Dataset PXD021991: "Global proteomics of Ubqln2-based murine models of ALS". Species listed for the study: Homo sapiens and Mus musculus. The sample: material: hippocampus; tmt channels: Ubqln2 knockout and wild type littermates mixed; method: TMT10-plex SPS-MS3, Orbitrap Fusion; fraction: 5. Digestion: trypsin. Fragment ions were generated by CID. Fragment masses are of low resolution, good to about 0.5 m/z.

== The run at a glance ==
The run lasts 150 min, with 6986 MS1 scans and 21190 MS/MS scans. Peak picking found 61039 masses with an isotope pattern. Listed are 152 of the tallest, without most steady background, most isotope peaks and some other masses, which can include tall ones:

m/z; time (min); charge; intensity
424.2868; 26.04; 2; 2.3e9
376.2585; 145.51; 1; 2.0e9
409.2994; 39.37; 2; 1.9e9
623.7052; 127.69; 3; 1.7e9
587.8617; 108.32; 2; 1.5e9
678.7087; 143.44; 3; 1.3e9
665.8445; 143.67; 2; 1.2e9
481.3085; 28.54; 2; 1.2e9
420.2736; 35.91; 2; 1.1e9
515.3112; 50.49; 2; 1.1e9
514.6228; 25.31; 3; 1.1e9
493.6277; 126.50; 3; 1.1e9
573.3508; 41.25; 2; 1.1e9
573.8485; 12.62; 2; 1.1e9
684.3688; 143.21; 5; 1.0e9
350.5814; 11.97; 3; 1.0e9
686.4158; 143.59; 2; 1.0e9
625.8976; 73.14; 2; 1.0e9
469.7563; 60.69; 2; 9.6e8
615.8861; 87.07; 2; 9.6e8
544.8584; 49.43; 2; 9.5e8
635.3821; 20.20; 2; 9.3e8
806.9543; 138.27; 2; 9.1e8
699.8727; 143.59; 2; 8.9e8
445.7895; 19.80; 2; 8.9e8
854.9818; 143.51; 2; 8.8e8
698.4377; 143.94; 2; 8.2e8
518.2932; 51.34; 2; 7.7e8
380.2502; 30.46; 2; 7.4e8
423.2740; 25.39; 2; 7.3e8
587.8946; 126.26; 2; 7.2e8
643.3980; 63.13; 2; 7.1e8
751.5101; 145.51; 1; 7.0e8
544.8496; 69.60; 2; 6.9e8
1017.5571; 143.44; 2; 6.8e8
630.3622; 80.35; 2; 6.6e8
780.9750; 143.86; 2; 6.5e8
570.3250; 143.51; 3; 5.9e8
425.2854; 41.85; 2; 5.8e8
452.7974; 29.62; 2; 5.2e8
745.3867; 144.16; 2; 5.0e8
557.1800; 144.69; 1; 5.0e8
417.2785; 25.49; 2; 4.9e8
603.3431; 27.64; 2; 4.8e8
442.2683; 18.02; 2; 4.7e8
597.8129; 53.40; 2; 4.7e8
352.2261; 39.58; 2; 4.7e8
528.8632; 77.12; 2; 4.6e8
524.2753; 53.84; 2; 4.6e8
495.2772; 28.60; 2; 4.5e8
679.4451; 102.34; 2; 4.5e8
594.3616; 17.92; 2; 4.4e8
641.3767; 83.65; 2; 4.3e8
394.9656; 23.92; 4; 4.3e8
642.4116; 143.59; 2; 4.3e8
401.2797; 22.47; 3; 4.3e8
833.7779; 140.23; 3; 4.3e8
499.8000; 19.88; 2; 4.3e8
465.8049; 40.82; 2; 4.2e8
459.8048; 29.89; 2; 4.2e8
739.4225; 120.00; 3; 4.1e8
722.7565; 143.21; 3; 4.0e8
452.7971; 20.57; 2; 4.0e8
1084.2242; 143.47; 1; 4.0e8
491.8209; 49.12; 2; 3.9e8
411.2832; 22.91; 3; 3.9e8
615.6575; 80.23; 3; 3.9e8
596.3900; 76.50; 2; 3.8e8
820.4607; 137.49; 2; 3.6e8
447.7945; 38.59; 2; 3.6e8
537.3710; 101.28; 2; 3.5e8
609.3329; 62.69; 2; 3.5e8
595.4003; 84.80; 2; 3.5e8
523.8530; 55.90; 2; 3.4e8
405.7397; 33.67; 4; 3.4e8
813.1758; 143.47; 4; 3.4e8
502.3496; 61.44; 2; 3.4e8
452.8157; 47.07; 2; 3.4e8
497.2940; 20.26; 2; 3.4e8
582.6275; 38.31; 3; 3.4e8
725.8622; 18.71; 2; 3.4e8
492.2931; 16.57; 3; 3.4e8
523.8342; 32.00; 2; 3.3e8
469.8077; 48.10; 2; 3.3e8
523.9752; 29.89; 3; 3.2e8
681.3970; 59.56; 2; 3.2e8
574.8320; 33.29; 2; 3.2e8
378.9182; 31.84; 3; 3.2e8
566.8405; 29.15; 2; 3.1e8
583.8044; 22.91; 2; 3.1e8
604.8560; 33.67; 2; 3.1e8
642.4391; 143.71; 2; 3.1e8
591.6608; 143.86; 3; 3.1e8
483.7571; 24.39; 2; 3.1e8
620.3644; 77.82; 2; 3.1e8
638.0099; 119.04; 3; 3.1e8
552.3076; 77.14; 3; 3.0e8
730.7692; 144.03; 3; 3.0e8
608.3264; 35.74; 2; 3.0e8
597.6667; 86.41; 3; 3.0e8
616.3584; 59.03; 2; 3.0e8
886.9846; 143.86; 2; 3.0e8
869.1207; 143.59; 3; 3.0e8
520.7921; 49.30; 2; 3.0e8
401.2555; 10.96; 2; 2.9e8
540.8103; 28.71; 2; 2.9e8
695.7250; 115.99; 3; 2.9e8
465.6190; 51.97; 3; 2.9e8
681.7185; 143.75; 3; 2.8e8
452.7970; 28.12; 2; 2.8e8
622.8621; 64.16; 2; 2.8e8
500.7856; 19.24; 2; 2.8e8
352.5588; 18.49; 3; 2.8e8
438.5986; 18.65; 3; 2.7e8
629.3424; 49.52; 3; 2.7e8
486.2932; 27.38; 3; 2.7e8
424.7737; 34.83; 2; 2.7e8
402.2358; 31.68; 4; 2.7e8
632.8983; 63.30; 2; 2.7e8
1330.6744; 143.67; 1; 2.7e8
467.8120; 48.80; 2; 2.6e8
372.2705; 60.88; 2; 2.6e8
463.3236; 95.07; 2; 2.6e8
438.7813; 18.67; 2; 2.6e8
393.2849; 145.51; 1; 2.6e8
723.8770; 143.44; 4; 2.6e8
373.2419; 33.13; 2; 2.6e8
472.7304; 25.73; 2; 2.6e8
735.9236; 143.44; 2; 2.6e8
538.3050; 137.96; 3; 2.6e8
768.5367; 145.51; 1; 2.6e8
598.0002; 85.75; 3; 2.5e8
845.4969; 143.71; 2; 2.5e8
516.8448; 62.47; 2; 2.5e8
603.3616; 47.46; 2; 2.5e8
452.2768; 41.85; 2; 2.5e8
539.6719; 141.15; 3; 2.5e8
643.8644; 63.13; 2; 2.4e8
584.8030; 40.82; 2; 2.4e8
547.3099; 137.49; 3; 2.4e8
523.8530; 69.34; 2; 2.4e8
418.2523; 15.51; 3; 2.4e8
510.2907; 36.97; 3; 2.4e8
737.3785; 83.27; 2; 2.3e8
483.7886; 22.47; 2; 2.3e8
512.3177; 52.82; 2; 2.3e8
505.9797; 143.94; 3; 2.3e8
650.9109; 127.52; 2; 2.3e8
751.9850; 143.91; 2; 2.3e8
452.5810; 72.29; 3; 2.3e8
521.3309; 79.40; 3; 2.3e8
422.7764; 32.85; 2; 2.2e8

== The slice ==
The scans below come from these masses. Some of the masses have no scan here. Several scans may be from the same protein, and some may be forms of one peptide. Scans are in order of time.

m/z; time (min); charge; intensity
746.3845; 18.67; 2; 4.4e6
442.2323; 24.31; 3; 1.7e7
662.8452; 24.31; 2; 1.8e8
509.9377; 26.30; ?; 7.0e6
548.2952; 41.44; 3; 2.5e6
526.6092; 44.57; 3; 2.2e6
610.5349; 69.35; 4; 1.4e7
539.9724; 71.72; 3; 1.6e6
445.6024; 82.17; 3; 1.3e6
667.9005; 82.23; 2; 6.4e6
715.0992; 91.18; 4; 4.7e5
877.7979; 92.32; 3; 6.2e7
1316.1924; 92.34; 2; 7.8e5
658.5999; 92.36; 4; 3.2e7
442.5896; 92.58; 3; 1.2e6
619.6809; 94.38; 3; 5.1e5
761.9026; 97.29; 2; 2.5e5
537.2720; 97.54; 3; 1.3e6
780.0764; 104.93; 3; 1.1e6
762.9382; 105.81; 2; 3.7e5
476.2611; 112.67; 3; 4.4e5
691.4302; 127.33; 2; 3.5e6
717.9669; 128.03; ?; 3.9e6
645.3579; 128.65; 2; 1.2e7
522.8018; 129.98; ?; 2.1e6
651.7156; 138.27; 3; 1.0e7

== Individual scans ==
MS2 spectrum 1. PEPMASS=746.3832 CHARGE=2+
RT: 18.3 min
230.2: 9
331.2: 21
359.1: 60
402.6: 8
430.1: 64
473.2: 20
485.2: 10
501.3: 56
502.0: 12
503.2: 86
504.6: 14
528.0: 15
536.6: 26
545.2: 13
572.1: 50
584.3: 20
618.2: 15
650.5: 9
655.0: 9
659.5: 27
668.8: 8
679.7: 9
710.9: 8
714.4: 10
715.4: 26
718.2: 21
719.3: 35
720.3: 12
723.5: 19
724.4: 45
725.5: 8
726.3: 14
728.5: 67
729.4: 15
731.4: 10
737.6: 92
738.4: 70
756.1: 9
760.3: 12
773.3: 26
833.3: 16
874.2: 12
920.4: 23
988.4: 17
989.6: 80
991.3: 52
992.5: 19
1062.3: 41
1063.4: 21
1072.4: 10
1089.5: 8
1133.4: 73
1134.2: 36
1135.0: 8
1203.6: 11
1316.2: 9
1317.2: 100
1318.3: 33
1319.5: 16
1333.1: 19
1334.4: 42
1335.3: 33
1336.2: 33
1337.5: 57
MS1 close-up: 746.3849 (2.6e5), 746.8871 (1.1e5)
Peak identities: [(331.2, "a1"), (359.1, "b1"), (430.1, "b2"), (473.2, "a3"), (501.3, "b3"), (572.1, "b4"), (618.2, "y5"), (719.3, "y6"), (720.3, "y6 iso1"), (737.6, "precursor-H2O(2+)"), (773.3, "b6"), (833.3, "y7"), (874.2, "b7"), (920.4, "y8"), (988.4, "b8"), (991.3, "y9"), (1062.3, "y10"), (1063.4, "y10 iso1"), (1072.4, "b9-NH3"), (1089.5, "b9"), (1133.4, "y11"), (1134.2, "y11 iso1")]
Sequences that fit:
  [TMT6plex]-EAAASNTNTLN[Deamidated]R	tentative
  [TMT6plex]-EAAASNTN[Deamidated]TLNR	tentative
Protein: Voltage-dependent calcium channel gamma-8 subunit (Cacng8, Q8VHW2)

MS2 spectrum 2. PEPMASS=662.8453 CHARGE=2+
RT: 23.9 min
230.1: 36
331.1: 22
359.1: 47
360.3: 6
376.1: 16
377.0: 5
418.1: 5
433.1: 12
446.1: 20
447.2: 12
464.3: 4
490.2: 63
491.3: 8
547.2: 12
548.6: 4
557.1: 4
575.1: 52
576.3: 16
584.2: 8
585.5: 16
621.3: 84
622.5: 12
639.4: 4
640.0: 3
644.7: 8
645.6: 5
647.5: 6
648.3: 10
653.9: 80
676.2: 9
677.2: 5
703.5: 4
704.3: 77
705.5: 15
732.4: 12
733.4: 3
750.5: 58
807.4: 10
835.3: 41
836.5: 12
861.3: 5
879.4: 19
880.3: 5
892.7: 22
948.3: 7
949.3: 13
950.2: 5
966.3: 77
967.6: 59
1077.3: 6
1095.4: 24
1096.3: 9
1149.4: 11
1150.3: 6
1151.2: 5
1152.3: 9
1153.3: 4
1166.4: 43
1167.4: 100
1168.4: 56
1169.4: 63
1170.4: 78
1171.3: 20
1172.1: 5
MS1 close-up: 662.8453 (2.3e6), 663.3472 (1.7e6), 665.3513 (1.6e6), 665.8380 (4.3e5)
Peak identities: [(331.1, "a1"), (359.1, "b1"), (360.3, "b1 iso1"), (376.1, "y1"), (377.0, "y1 iso1"), (418.1, "a2"), (433.1, "y2"), (446.1, "b2"), (490.2, "y3"), (491.3, "y3 iso1"), (547.2, "a3"), (557.1, "b3-H2O"), (575.1, "b3"), (576.3, "b3 iso1"), (621.3, "y4"), (653.9, "precursor-H2O(2+)"), (704.3, "b4"), (705.5, "b4 iso1"), (732.4, "y5-H2O"), (750.5, "y5"), (835.3, "b5"), (861.3, "y6-H2O"), (879.4, "y6"), (880.3, "y6 iso1"), (948.3, "y7-H2O"), (949.3, "b7"), (950.2, "b7 iso1"), (966.3, "y7")]
Sequences that fit:
  [TMT6plex]-ESEEMGGK[TMT6plex]	confident
Protein: Microtubule-associated protein 2 (Map2, P20357)

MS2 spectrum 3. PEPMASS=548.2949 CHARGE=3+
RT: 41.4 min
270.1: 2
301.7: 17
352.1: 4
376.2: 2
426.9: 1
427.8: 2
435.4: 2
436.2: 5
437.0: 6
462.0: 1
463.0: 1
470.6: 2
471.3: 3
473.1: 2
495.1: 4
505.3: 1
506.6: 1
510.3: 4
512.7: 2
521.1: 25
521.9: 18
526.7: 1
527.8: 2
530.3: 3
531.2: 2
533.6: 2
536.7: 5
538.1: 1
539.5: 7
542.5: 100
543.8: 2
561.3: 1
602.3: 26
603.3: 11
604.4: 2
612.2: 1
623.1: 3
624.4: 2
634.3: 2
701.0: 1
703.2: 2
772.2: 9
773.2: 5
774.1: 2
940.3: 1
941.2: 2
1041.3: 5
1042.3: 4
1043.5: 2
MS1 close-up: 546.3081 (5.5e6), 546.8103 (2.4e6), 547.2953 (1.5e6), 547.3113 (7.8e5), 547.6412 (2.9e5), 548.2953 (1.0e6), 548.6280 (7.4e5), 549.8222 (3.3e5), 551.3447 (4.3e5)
Peak identities: [(301.7, "y3(2+)"), (352.1, "y4(2+)"), (435.4, "b7(2+)"), (436.2, "y6(2+)"), (521.1, "b9(2+)"), (542.5, "precursor-H2O(3+)"), (602.3, "y3"), (603.3, "y3 iso1"), (703.2, "y4"), (772.2, "b6"), (773.2, "b6 iso1"), (1041.3, "b9")]
Sequences that fit:
  [TMT6plex]-DGSPDAPATPEK[TMT6plex]	confident
Protein: Microtubule-associated protein 2 (Map2, P20357)

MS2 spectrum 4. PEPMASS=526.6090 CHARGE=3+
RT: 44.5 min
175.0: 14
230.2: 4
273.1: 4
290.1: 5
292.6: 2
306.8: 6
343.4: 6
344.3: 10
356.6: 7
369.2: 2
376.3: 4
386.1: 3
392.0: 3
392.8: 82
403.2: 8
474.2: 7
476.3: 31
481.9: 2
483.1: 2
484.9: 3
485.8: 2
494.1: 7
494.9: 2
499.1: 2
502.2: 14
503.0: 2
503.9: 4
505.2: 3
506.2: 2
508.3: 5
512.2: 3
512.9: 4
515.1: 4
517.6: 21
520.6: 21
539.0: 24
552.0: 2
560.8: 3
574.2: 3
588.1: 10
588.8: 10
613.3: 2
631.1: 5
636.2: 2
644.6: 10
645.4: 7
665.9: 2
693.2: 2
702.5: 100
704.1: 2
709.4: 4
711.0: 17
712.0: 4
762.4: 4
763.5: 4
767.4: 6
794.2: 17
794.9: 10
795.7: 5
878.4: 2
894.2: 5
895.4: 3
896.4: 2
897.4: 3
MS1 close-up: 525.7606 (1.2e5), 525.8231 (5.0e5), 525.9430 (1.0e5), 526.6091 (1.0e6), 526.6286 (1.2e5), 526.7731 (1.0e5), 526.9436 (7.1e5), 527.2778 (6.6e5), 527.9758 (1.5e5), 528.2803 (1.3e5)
Peak identities: [(175.0, "y1"), (273.1, "y2-NH3"), (290.1, "y2"), (392.8, "b5(2+)"), (403.2, "y3"), (474.2, "b6(2+)"), (502.2, "y4"), (520.6, "precursor-H2O(3+)"), (539.0, "b7(2+)"), (644.6, "b9(2+)"), (702.5, "b10(2+)")]
Sequences that fit:
  [TMT6plex]-RPEGDYEVLDR	confident
Protein: Golgb1 protein (Golgb1, B2RWW2)

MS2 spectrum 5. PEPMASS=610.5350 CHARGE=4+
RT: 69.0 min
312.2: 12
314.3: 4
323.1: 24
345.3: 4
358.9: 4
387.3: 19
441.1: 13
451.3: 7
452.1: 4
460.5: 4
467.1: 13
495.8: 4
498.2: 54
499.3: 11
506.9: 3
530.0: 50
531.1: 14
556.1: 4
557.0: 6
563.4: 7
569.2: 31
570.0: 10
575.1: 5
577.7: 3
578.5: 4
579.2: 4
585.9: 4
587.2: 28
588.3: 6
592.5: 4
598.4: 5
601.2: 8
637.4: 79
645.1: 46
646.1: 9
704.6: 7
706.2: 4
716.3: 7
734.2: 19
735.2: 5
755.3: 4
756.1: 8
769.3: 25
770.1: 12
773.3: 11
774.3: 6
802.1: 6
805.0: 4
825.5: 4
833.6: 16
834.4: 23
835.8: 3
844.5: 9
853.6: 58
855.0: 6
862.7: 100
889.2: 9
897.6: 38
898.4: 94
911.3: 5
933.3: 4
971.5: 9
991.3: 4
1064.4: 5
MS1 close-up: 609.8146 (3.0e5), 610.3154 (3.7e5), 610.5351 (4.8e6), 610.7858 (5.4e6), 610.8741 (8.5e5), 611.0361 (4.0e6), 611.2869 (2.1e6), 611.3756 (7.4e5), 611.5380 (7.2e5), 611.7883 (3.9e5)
Peak identities: [(312.2, "y2"), (323.1, "y5(2+)"), (345.3, "b1"), (387.3, "y7(2+)"), (441.1, "y3"), (498.2, "y4"), (499.3, "y4 iso1"), (530.0, "b3"), (531.1, "b3 iso1"), (569.2, "y14(3+) or b4-H2O"), (587.2, "b4"), (588.3, "b4 iso1"), (637.4, "y16(3+)"), (645.1, "y5 or y11(2+)"), (734.2, "b5"), (735.2, "b5 iso1"), (755.3, "y7-H2O"), (769.3, "b11(2+)"), (773.3, "y7"), (774.3, "y7 iso1"), (805.0, "y13(2+)"), (833.6, "b12(2+)"), (844.5, "y14-H2O(2+)"), (853.6, "y14(2+)"), (862.7, "b13(2+)"), (889.2, "b14-NH3(2+) or b14-H2O(2+)"), (898.4, "b14(2+)"), (971.5, "b15(2+)"), (1064.4, "b17(2+)")]
Sequences that fit:
  [TMT6plex]-N[Deamidated]ANGFPYREEEEGAFGEHR	tentative
  [TMT6plex]-NAN[Deamidated]GFPYREEEEGAFGEHR	tentative
Protein: Microtubule-associated protein 2 (Map2, P20357)

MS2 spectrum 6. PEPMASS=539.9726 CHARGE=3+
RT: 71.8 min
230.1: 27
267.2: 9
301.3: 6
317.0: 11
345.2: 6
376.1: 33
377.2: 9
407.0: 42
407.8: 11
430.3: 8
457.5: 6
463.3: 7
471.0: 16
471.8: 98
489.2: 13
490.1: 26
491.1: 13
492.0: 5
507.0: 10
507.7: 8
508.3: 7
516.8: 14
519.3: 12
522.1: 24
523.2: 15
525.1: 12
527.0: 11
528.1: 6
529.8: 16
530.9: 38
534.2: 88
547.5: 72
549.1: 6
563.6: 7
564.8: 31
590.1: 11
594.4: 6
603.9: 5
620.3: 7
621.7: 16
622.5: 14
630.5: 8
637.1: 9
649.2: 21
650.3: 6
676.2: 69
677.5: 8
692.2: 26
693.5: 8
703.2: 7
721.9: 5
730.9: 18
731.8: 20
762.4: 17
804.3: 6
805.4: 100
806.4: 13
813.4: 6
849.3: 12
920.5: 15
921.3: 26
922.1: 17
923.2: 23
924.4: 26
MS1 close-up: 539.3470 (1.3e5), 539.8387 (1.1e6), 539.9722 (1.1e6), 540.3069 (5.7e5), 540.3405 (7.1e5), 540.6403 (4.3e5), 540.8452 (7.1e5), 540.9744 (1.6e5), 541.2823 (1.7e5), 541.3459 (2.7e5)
Peak identities: [(345.2, "b1"), (376.1, "y1"), (377.2, "y1 iso1"), (407.0, "y5(2+)"), (471.8, "b6(2+)"), (490.1, "y2"), (534.2, "precursor-H2O(3+)"), (547.5, "y3"), (564.8, "b8(2+)"), (621.7, "b9(2+)"), (637.1, "y9(2+)"), (676.2, "y4"), (692.2, "b4"), (805.4, "b5"), (806.4, "b5 iso1"), (813.4, "y5"), (924.4, "b6-H2O")]
Sequences that fit:
  [TMT6plex]-DVTFIHEGNK[TMT6plex]	confident
Protein: Rap guanine nucleotide exchange factor 5 (Rapgef5, Q8C0Q9)

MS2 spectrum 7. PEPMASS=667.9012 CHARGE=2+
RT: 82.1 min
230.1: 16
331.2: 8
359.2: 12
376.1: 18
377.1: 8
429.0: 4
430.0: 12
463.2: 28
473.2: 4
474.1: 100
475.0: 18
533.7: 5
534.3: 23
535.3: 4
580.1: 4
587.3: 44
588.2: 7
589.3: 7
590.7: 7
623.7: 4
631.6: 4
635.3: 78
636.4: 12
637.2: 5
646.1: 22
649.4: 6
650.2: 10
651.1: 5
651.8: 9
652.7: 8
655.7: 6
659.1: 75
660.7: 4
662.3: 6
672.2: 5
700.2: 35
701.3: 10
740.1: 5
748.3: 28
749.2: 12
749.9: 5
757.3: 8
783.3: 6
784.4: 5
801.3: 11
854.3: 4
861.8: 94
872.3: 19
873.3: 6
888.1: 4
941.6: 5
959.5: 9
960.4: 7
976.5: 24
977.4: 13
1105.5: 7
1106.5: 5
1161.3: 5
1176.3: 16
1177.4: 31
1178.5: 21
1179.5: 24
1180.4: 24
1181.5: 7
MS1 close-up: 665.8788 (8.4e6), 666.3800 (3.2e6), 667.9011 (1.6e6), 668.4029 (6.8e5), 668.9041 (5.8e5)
Peak identities: [(331.2, "a1"), (359.2, "b1 or y1-NH3"), (376.1, "y1"), (463.2, "y2"), (474.1, "b2"), (475.0, "b2 iso1"), (534.3, "y3"), (535.3, "y3 iso1"), (587.3, "b3"), (588.2, "b3 iso1"), (635.3, "y4"), (636.4, "y4 iso1"), (659.1, "precursor-H2O(2+)"), (672.2, "a4"), (700.2, "b4"), (701.3, "b4 iso1"), (748.3, "y5"), (749.2, "y5 iso1"), (783.3, "b5-H2O"), (801.3, "b5"), (854.3, "b6-H2O"), (861.8, "y6"), (872.3, "b6"), (873.3, "b6 iso1"), (959.5, "b7 or y7-NH3"), (976.5, "y7"), (977.4, "y7 iso1")]
Sequences that fit:
  [TMT6plex]-EDLLTASK[TMT6plex]	confident
Protein: Microtubule-associated protein 2 (Map2, P20357)

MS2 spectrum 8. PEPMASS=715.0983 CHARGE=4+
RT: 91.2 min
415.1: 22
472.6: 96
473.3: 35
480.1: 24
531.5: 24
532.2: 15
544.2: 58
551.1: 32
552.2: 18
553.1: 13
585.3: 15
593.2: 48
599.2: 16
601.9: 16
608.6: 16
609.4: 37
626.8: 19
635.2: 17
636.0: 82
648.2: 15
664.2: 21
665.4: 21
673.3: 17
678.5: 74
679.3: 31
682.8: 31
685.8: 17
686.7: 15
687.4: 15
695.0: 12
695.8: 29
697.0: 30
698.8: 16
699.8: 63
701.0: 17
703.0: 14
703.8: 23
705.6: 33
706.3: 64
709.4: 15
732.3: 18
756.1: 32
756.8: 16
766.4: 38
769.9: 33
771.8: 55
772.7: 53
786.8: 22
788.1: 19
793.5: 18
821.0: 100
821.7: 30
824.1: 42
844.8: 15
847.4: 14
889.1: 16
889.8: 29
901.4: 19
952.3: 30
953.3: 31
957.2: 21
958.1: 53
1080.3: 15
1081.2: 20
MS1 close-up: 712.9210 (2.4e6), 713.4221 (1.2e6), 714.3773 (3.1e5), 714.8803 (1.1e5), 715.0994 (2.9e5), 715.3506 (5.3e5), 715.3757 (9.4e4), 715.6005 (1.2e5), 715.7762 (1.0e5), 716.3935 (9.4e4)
Peak identities: [(415.1, "b2"), (472.6, "b6(2+)"), (480.1, "y4"), (544.2, "b3"), (551.1, "y5"), (635.2, "b9(2+)"), (636.0, "b14(3+)"), (664.2, "y6"), (673.3, "b4"), (699.8, "b10(2+)"), (756.1, "b11(2+)"), (769.9, "b17(3+)"), (821.0, "b12(2+)"), (824.1, "y7"), (952.3, "y8"), (953.3, "b14(2+)"), (957.2, "y16(2+)"), (1080.3, "y9")]
Sequences that fit:
  [TMT6plex]-QGEERDPEVELEHQQC[Carbamidomethyl]LAAFSR	confident
Protein: N-alpha-acetyltransferase 35, NatC auxiliary subunit (Naa35, Q6PHQ8)

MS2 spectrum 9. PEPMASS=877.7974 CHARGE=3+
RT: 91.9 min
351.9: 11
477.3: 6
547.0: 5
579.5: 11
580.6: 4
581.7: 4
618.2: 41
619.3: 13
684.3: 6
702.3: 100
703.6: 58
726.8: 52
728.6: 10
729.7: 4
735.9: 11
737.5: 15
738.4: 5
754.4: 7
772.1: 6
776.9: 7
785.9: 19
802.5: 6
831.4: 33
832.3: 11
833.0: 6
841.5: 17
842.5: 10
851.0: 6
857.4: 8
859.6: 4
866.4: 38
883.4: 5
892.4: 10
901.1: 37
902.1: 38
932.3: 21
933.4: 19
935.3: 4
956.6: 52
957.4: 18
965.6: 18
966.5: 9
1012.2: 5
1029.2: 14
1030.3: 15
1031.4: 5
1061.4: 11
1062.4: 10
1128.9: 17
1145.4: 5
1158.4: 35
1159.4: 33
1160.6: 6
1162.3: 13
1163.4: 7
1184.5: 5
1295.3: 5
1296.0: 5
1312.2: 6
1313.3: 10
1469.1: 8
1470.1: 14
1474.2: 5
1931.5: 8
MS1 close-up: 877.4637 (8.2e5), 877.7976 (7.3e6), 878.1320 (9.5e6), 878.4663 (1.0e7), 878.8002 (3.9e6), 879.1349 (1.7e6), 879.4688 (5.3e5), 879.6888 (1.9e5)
Peak identities: [(351.9, "y4(2+)"), (477.3, "y2"), (547.0, "b3"), (579.5, "b9(2+)"), (618.2, "b4"), (619.3, "b4 iso1"), (684.3, "y4-H2O"), (702.3, "y4"), (726.8, "b12-H2O(2+) or b12-NH3(2+)"), (728.6, "y11-H2O(2+) or y11-NH3(2+)"), (737.5, "y11(2+)"), (776.9, "b13-H2O(2+)"), (785.9, "b13(2+)"), (831.4, "y5"), (832.3, "y5 iso1"), (841.5, "b14-H2O(2+)"), (866.4, "y13(2+)"), (883.4, "b7-H2O"), (892.4, "b15-NH3(2+) or b15-H2O(2+)"), (901.1, "b15(2+) or b7"), (932.3, "y6"), (956.6, "b16-H2O(2+)"), (965.6, "b16(2+)"), (1012.2, "b8-NH3"), (1029.2, "b8"), (1061.4, "y7"), (1128.9, "b19(2+)"), (1145.4, "y8-NH3"), (1158.4, "b9"), (1162.3, "y8"), (1163.4, "y8 iso1")]
Sequences that fit:
  [TMT6plex]-ETSAPSVQEPTLTETEPQTK[TMT6plex]	confident
Protein: Microtubule-associated protein 2 (Map2, P20357)

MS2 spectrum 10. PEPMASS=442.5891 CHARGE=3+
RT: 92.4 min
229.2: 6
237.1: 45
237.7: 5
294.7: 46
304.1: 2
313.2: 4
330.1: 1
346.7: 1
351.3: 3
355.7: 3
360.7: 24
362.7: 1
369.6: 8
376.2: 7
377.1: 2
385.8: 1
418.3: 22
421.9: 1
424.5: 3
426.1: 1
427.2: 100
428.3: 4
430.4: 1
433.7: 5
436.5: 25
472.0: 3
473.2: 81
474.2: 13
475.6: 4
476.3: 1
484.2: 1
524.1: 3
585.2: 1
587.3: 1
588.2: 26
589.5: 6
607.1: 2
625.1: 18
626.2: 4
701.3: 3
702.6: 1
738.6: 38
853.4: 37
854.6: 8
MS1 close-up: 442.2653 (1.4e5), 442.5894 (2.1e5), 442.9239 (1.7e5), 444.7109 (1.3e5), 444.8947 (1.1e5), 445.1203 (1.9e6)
Peak identities: [(237.1, "y2(2+)"), (294.7, "y3(2+)"), (351.3, "y4(2+)"), (360.7, "b4-H2O(2+)"), (369.6, "b4(2+)"), (376.2, "y1"), (418.3, "b5-H2O(2+)"), (427.2, "b5(2+)"), (436.5, "precursor-H2O(3+)"), (473.2, "y2"), (474.2, "y2 iso1"), (524.1, "b2"), (588.2, "y3"), (625.1, "b3"), (626.2, "b3 iso1"), (701.3, "y4"), (853.4, "b5")]
Sequences that fit:
  [TMT6plex]-M[Oxidation]FTIDPK[TMT6plex]	confident
Protein: Microtubule-associated protein 2 (Map2, P20357)

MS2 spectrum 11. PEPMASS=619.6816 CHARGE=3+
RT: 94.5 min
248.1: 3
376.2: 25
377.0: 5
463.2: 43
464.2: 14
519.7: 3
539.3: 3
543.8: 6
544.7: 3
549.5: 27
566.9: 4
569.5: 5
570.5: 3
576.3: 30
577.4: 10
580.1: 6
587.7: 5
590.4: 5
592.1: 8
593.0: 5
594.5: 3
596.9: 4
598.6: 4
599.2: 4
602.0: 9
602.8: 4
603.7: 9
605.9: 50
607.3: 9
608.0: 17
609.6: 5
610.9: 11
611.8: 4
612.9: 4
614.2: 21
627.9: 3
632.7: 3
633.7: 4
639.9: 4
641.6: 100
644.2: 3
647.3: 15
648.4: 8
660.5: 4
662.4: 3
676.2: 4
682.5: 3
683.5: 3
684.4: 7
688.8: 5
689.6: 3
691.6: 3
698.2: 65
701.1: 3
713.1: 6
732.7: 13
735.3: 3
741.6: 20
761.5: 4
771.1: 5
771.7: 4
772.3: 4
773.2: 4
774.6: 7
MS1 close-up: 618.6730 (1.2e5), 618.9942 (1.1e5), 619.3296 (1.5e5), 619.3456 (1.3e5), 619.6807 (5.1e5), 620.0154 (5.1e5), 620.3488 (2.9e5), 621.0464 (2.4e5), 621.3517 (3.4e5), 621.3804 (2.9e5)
Peak identities: [(376.2, "y1"), (377.0, "y1 iso1"), (463.2, "y2"), (464.2, "y2 iso1"), (549.5, "b7(2+)"), (576.3, "y3"), (577.4, "y3 iso1"), (605.9, "b8(2+)"), (608.0, "y9(2+)"), (641.6, "b9(2+)"), (647.3, "y4"), (648.4, "y4 iso1"), (698.2, "b10(2+)"), (741.6, "b11(2+)")]
Sequences that fit:
  [TMT6plex]-HEFQPNDLAISK[TMT6plex]	confident
Protein: Rap guanine nucleotide exchange factor 5 (Rapgef5, Q8C0Q9)

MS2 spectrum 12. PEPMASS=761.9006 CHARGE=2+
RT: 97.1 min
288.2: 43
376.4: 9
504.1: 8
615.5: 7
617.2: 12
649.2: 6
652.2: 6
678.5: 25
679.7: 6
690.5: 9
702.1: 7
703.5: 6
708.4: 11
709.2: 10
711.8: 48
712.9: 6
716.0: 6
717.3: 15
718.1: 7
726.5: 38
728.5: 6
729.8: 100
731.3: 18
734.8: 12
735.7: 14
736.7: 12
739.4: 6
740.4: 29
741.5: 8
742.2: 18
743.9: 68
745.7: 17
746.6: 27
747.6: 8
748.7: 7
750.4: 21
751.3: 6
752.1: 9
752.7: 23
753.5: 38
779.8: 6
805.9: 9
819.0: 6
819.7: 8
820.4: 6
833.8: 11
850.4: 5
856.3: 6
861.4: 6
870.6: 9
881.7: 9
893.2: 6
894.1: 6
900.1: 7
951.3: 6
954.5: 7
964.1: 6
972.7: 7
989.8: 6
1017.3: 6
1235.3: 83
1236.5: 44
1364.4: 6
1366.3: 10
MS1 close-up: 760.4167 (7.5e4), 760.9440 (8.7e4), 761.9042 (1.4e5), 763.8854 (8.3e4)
Peak identities: [(288.2, "y2"), (617.2, "b3"), (726.5, "y6-NH3"), (752.7, "precursor-H2O(2+)"), (1235.3, "b8"), (1236.5, "b8 iso1")]
Sequences that fit:
  [TMT6plex]-EEEYLQVDLR	tentative
  [TMT6plex]-PC[Carbamidomethyl]SEAASSQK[TMT6plex]	doubtful
Protein: Epithelial discoidin domain-containing receptor 1 (Ddr1, Q03146), if the peptide is right

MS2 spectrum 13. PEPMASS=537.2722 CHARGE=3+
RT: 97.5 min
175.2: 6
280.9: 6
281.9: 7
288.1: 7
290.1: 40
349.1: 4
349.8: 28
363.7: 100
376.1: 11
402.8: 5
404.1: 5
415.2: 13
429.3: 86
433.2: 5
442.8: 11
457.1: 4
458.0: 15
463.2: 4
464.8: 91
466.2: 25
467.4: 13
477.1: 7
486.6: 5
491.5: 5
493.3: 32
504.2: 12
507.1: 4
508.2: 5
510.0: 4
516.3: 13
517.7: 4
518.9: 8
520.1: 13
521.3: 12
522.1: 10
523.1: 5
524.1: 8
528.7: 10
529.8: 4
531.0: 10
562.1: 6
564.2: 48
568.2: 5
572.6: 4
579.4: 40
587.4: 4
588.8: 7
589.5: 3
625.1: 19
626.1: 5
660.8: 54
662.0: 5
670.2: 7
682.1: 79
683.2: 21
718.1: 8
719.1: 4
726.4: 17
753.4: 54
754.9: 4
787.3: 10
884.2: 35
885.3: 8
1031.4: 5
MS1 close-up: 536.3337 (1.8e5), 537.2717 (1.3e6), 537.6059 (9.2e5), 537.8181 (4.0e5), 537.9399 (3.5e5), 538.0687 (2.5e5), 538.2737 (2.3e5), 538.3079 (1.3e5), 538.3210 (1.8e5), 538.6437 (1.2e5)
Peak identities: [(175.2, "y1"), (290.1, "y2"), (363.7, "b4(2+)"), (429.3, "b5(2+)"), (442.8, "y8(2+)"), (464.8, "b6(2+)"), (466.2, "b2"), (493.3, "b7(2+)"), (516.3, "y9(2+)"), (568.2, "y4"), (572.6, "y10(2+)"), (579.4, "b3"), (625.1, "y5"), (626.1, "y5 iso1"), (660.8, "b10(2+)"), (682.1, "y6"), (683.2, "y6 iso1"), (718.1, "b11(2+)"), (726.4, "b4"), (753.4, "y7"), (884.2, "y8"), (885.3, "y8 iso1"), (1031.4, "y9")]
Sequences that fit:
  [TMT6plex]-VHLFMAGGYDDR	confident
Protein: Alpha-1,3/1,6-mannosyltransferase ALG2 (Alg2, Q9DBE8)

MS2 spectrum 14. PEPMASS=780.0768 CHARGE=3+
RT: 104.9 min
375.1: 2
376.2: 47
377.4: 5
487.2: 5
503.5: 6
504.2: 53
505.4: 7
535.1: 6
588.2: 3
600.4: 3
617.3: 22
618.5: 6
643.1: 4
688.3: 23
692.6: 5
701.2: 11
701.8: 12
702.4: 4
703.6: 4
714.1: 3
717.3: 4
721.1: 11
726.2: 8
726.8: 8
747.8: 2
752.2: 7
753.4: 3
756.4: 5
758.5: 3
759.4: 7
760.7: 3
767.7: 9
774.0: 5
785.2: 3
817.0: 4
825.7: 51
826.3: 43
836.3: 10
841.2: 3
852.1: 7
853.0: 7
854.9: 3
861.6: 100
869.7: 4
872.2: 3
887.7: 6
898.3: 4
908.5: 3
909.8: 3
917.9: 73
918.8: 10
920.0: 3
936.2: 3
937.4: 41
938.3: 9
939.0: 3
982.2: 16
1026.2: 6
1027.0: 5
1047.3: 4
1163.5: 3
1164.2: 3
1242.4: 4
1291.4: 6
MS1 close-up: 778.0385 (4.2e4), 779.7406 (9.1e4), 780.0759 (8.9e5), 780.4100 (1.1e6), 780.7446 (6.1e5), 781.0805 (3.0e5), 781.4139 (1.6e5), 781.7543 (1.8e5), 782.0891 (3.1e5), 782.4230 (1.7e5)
Peak identities: [(376.2, "y1"), (487.2, "y2-NH3"), (504.2, "y2"), (535.1, "b3"), (588.2, "y8(2+)"), (617.3, "y3"), (688.3, "y4"), (701.8, "y10(2+)"), (726.2, "b11(2+)"), (759.4, "y5"), (825.7, "b13(2+)"), (836.3, "b6"), (861.6, "b14(2+)"), (917.9, "b15(2+)"), (937.4, "b7"), (938.3, "b7 iso1"), (982.2, "b16(2+)"), (1163.5, "b9")]
Sequences that fit:
  [TMT6plex]-SAFSVDTPEQC[Carbamidomethyl]QAALQK[TMT6plex]	confident
Protein: Gem-associated protein 5 (Gemin5, Q8BX17)

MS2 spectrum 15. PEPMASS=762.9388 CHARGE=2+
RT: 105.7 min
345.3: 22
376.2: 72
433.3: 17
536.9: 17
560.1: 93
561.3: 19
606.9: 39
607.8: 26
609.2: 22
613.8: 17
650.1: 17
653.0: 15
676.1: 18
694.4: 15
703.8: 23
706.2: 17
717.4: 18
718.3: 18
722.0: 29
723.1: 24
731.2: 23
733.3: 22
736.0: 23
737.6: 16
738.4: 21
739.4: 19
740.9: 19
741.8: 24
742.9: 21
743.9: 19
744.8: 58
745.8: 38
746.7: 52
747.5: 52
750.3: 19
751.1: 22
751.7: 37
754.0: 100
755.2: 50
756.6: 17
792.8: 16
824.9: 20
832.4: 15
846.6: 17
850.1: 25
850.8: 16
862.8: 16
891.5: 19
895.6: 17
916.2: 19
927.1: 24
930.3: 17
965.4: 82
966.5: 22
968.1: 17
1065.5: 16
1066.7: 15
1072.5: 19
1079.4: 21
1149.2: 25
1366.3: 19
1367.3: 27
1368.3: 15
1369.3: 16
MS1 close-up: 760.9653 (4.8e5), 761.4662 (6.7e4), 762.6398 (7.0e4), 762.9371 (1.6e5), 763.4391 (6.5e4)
Peak identities: [(376.2, "y1"), (560.1, "y3"), (561.3, "y3 iso1"), (609.2, "b3"), (722.0, "b4"), (754.0, "precursor-H2O(2+)"), (850.1, "b5"), (916.2, "y6"), (965.4, "b6"), (966.5, "b6 iso1"), (1079.4, "y7")]
Sequences that fit:
  [TMT6plex]-DTYLQDLAK[TMT6plex]	confident
Protein: Surfeit locus protein 6 (Surf6, P70279)

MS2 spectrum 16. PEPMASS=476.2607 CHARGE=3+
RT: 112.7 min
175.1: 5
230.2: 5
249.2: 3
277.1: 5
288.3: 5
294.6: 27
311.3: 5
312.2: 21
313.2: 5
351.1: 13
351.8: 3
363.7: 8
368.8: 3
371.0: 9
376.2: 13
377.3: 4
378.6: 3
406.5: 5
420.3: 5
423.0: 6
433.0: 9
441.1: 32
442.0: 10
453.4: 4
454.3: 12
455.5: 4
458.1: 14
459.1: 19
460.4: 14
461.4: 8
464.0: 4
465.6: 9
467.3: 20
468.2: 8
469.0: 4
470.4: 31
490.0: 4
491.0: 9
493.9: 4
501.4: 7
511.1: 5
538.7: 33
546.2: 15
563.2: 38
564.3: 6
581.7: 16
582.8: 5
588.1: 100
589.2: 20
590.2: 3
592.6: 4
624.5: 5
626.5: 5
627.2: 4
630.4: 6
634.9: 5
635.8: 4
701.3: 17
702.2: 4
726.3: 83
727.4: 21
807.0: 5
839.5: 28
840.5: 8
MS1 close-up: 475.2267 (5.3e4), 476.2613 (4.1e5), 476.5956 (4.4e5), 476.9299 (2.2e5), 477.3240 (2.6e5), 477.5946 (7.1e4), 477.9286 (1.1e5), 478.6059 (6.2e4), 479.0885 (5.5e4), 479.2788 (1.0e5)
Peak identities: [(175.1, "y1"), (294.6, "y4(2+)"), (312.2, "y2"), (351.1, "y5(2+)"), (363.7, "b4(2+)"), (420.3, "b5(2+)"), (433.0, "y6(2+)"), (441.1, "y3"), (442.0, "y3 iso1"), (470.4, "precursor-H2O(3+)"), (563.2, "b3"), (564.3, "b3 iso1"), (588.1, "y4"), (589.2, "y4 iso1"), (701.3, "y5"), (702.2, "y5 iso1"), (726.3, "b4"), (727.4, "b4 iso1"), (839.5, "b5"), (840.5, "b5 iso1")]
Sequences that fit:
  [TMT6plex]-VYAYIFEHR	confident
Protein: Acetylcholinesterase (Ache, P21836)

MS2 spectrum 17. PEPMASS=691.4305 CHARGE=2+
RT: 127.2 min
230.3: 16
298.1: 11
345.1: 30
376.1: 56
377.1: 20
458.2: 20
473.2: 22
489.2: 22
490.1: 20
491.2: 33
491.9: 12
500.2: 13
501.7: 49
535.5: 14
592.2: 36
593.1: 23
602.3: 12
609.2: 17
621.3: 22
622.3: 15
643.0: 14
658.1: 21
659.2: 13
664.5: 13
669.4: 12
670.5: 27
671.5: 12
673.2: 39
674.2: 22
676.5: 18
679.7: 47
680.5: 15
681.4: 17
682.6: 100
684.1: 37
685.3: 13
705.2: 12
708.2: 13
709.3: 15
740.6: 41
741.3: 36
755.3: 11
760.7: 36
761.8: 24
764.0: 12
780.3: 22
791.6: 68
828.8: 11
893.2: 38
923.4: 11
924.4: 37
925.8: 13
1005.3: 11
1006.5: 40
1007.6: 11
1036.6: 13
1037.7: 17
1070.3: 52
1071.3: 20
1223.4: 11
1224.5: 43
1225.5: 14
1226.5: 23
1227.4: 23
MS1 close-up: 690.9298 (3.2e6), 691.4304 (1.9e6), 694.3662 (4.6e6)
Peak identities: [(345.1, "b1"), (376.1, "y1"), (377.1, "y1 iso1"), (458.2, "b2"), (489.2, "y2"), (602.3, "y3"), (621.3, "b3"), (673.2, "y4"), (674.2, "y4 iso1"), (708.2, "b4"), (760.7, "y5"), (923.4, "y6"), (1005.3, "b7"), (1036.6, "y7")]
Sequences that fit:
  [TMT6plex]-DLYSALIK[TMT6plex] picked at isotope +1	leaning
  [TMT6plex]-DNHLALIK[TMT6plex]	doubtful
Protein: CAAX prenyl protease 1 homolog (Zmpste24, Q80W54), if the peptide is right

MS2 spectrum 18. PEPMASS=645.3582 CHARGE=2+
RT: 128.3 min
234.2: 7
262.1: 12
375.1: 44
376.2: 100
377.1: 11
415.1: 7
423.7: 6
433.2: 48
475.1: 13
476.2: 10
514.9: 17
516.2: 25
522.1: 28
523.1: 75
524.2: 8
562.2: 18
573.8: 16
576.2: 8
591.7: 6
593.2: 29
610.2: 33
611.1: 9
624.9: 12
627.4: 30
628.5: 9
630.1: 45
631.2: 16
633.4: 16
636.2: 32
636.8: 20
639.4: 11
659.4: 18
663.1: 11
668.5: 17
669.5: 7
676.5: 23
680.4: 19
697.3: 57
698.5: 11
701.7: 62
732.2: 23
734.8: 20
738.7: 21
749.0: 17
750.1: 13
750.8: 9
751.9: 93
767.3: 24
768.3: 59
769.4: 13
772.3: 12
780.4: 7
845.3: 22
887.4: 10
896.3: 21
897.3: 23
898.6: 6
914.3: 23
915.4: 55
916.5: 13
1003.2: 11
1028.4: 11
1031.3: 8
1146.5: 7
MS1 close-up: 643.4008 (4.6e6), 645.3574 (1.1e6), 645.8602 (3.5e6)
Peak identities: [(262.1, "b2"), (375.1, "b3"), (376.2, "y1"), (377.1, "y1 iso1"), (514.9, "y7(2+)"), (522.1, "b4"), (523.1, "y2"), (524.2, "y2 iso1"), (576.2, "b5-NH3"), (593.2, "b5"), (610.2, "y3"), (611.1, "y3 iso1"), (636.2, "precursor-H2O(2+)"), (663.1, "b6-NH3"), (697.3, "y4"), (767.3, "b7"), (768.3, "y5"), (769.4, "y5 iso1"), (896.3, "b8-H2O"), (897.3, "b8-NH3"), (914.3, "b8"), (915.4, "y6"), (916.5, "y6 iso1"), (1028.4, "y7")]
Sequences that fit:
  NFLFASSFK[TMT6plex]	confident
Protein: Leucine-rich glioma-inactivated protein 1 (Lgi1, Q9JIA1)

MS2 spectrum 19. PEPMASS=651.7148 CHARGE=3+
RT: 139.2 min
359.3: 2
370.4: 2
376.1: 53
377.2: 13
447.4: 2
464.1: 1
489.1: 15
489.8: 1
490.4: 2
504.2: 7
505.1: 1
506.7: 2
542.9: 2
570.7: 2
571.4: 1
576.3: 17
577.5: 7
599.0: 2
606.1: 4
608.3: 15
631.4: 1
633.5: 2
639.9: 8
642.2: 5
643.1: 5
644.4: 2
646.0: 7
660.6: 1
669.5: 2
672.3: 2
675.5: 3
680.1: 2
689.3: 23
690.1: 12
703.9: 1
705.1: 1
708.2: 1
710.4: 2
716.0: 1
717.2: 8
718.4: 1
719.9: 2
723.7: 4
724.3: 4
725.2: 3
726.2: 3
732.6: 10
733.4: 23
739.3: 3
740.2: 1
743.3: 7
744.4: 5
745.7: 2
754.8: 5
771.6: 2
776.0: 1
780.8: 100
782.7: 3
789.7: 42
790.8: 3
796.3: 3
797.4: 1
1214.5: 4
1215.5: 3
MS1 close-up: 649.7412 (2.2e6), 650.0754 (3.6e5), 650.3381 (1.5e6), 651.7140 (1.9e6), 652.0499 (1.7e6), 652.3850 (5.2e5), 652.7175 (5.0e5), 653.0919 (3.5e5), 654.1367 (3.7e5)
Peak identities: [(376.1, "y1"), (377.2, "y1 iso1"), (489.1, "y2"), (576.3, "y3"), (608.3, "b10(2+)"), (642.2, "b4"), (689.3, "b11(2+)"), (723.7, "b12-H2O(2+)"), (733.4, "b12(2+)"), (739.3, "y4"), (740.2, "y4 iso1"), (743.3, "b5"), (780.8, "b13-H2O(2+)"), (789.7, "b13(2+)"), (796.3, "y5"), (797.4, "y5 iso1"), (1214.5, "b10"), (1215.5, "b10 iso1")]
Sequences that fit:
  [TMT6plex]-LLSVTPTSEGYSIK[TMT6plex]	confident
Protein: Adipose-secreted signaling protein (Adissp, Q9D1K7)

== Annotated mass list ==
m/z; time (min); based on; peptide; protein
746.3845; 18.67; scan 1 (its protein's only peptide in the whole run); [TMT6plex]-EAAASNTNTLN[Deamidated]R (site uncertain); Cacng8 (rests on one peptide)
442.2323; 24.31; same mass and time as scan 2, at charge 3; [TMT6plex]-ESEEMGGK[TMT6plex]; Map2
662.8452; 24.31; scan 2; [TMT6plex]-ESEEMGGK[TMT6plex]; Map2
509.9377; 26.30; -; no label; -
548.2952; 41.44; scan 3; [TMT6plex]-DGSPDAPATPEK[TMT6plex]; Map2
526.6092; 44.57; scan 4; [TMT6plex]-RPEGDYEVLDR; Golgb1
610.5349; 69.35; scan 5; [TMT6plex]-N[Deamidated]ANGFPYREEEEGAFGEHR (site uncertain); Map2
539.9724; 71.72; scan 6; [TMT6plex]-DVTFIHEGNK[TMT6plex]; Rapgef5
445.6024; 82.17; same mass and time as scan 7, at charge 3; [TMT6plex]-EDLLTASK[TMT6plex]; Map2
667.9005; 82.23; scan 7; [TMT6plex]-EDLLTASK[TMT6plex]; Map2
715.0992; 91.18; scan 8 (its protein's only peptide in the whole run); [TMT6plex]-QGEERDPEVELEHQQC[Carbamidomethyl]LAAFSR; Naa35 (rests on one peptide)
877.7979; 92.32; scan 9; [TMT6plex]-ETSAPSVQEPTLTETEPQTK[TMT6plex]; Map2
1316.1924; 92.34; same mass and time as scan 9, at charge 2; [TMT6plex]-ETSAPSVQEPTLTETEPQTK[TMT6plex]; Map2
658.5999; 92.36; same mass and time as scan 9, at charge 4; [TMT6plex]-ETSAPSVQEPTLTETEPQTK[TMT6plex]; Map2
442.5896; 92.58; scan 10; [TMT6plex]-M[Oxidation]FTIDPK[TMT6plex]; Map2
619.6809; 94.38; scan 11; [TMT6plex]-HEFQPNDLAISK[TMT6plex]; Rapgef5
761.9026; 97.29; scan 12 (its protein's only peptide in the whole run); [TMT6plex]-EEEYLQVDLR (only a guess); Ddr1, if the peptide is right (rests on one peptide)
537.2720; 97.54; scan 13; [TMT6plex]-VHLFMAGGYDDR; Alg2
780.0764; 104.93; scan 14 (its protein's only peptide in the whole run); [TMT6plex]-SAFSVDTPEQC[Carbamidomethyl]QAALQK[TMT6plex]; Gemin5 (rests on one peptide)
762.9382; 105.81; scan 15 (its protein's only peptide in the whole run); [TMT6plex]-DTYLQDLAK[TMT6plex]; Surf6 (rests on one peptide)
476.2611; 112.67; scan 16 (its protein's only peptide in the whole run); [TMT6plex]-VYAYIFEHR; Ache (rests on one peptide)
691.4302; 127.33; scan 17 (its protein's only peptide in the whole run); [TMT6plex]-DLYSALIK[TMT6plex] picked at isotope +1 (uncertain); Zmpste24, if the peptide is right (rests on one peptide)
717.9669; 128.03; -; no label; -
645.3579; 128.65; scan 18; NFLFASSFK[TMT6plex]; Lgi1
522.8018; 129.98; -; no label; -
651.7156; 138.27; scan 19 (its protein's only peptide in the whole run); [TMT6plex]-LLSVTPTSEGYSIK[TMT6plex]; Adissp (rests on one peptide)

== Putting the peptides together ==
- Scans 2, 3, 5, 7, 9 and 10: 6 peptides of Microtubule-associated protein 2 (Map2, P20357). These scans cover residues 44-62, 151-158, 420-439, 660-666, 981-988 and 1350-1361 of its 1828 residues.
- Scans 6 and 11: 2 peptides of Rap guanine nucleotide exchange factor 5 (Rapgef5, Q8C0Q9). These scans cover residues 528-539 and 736-745 of its 814 residues.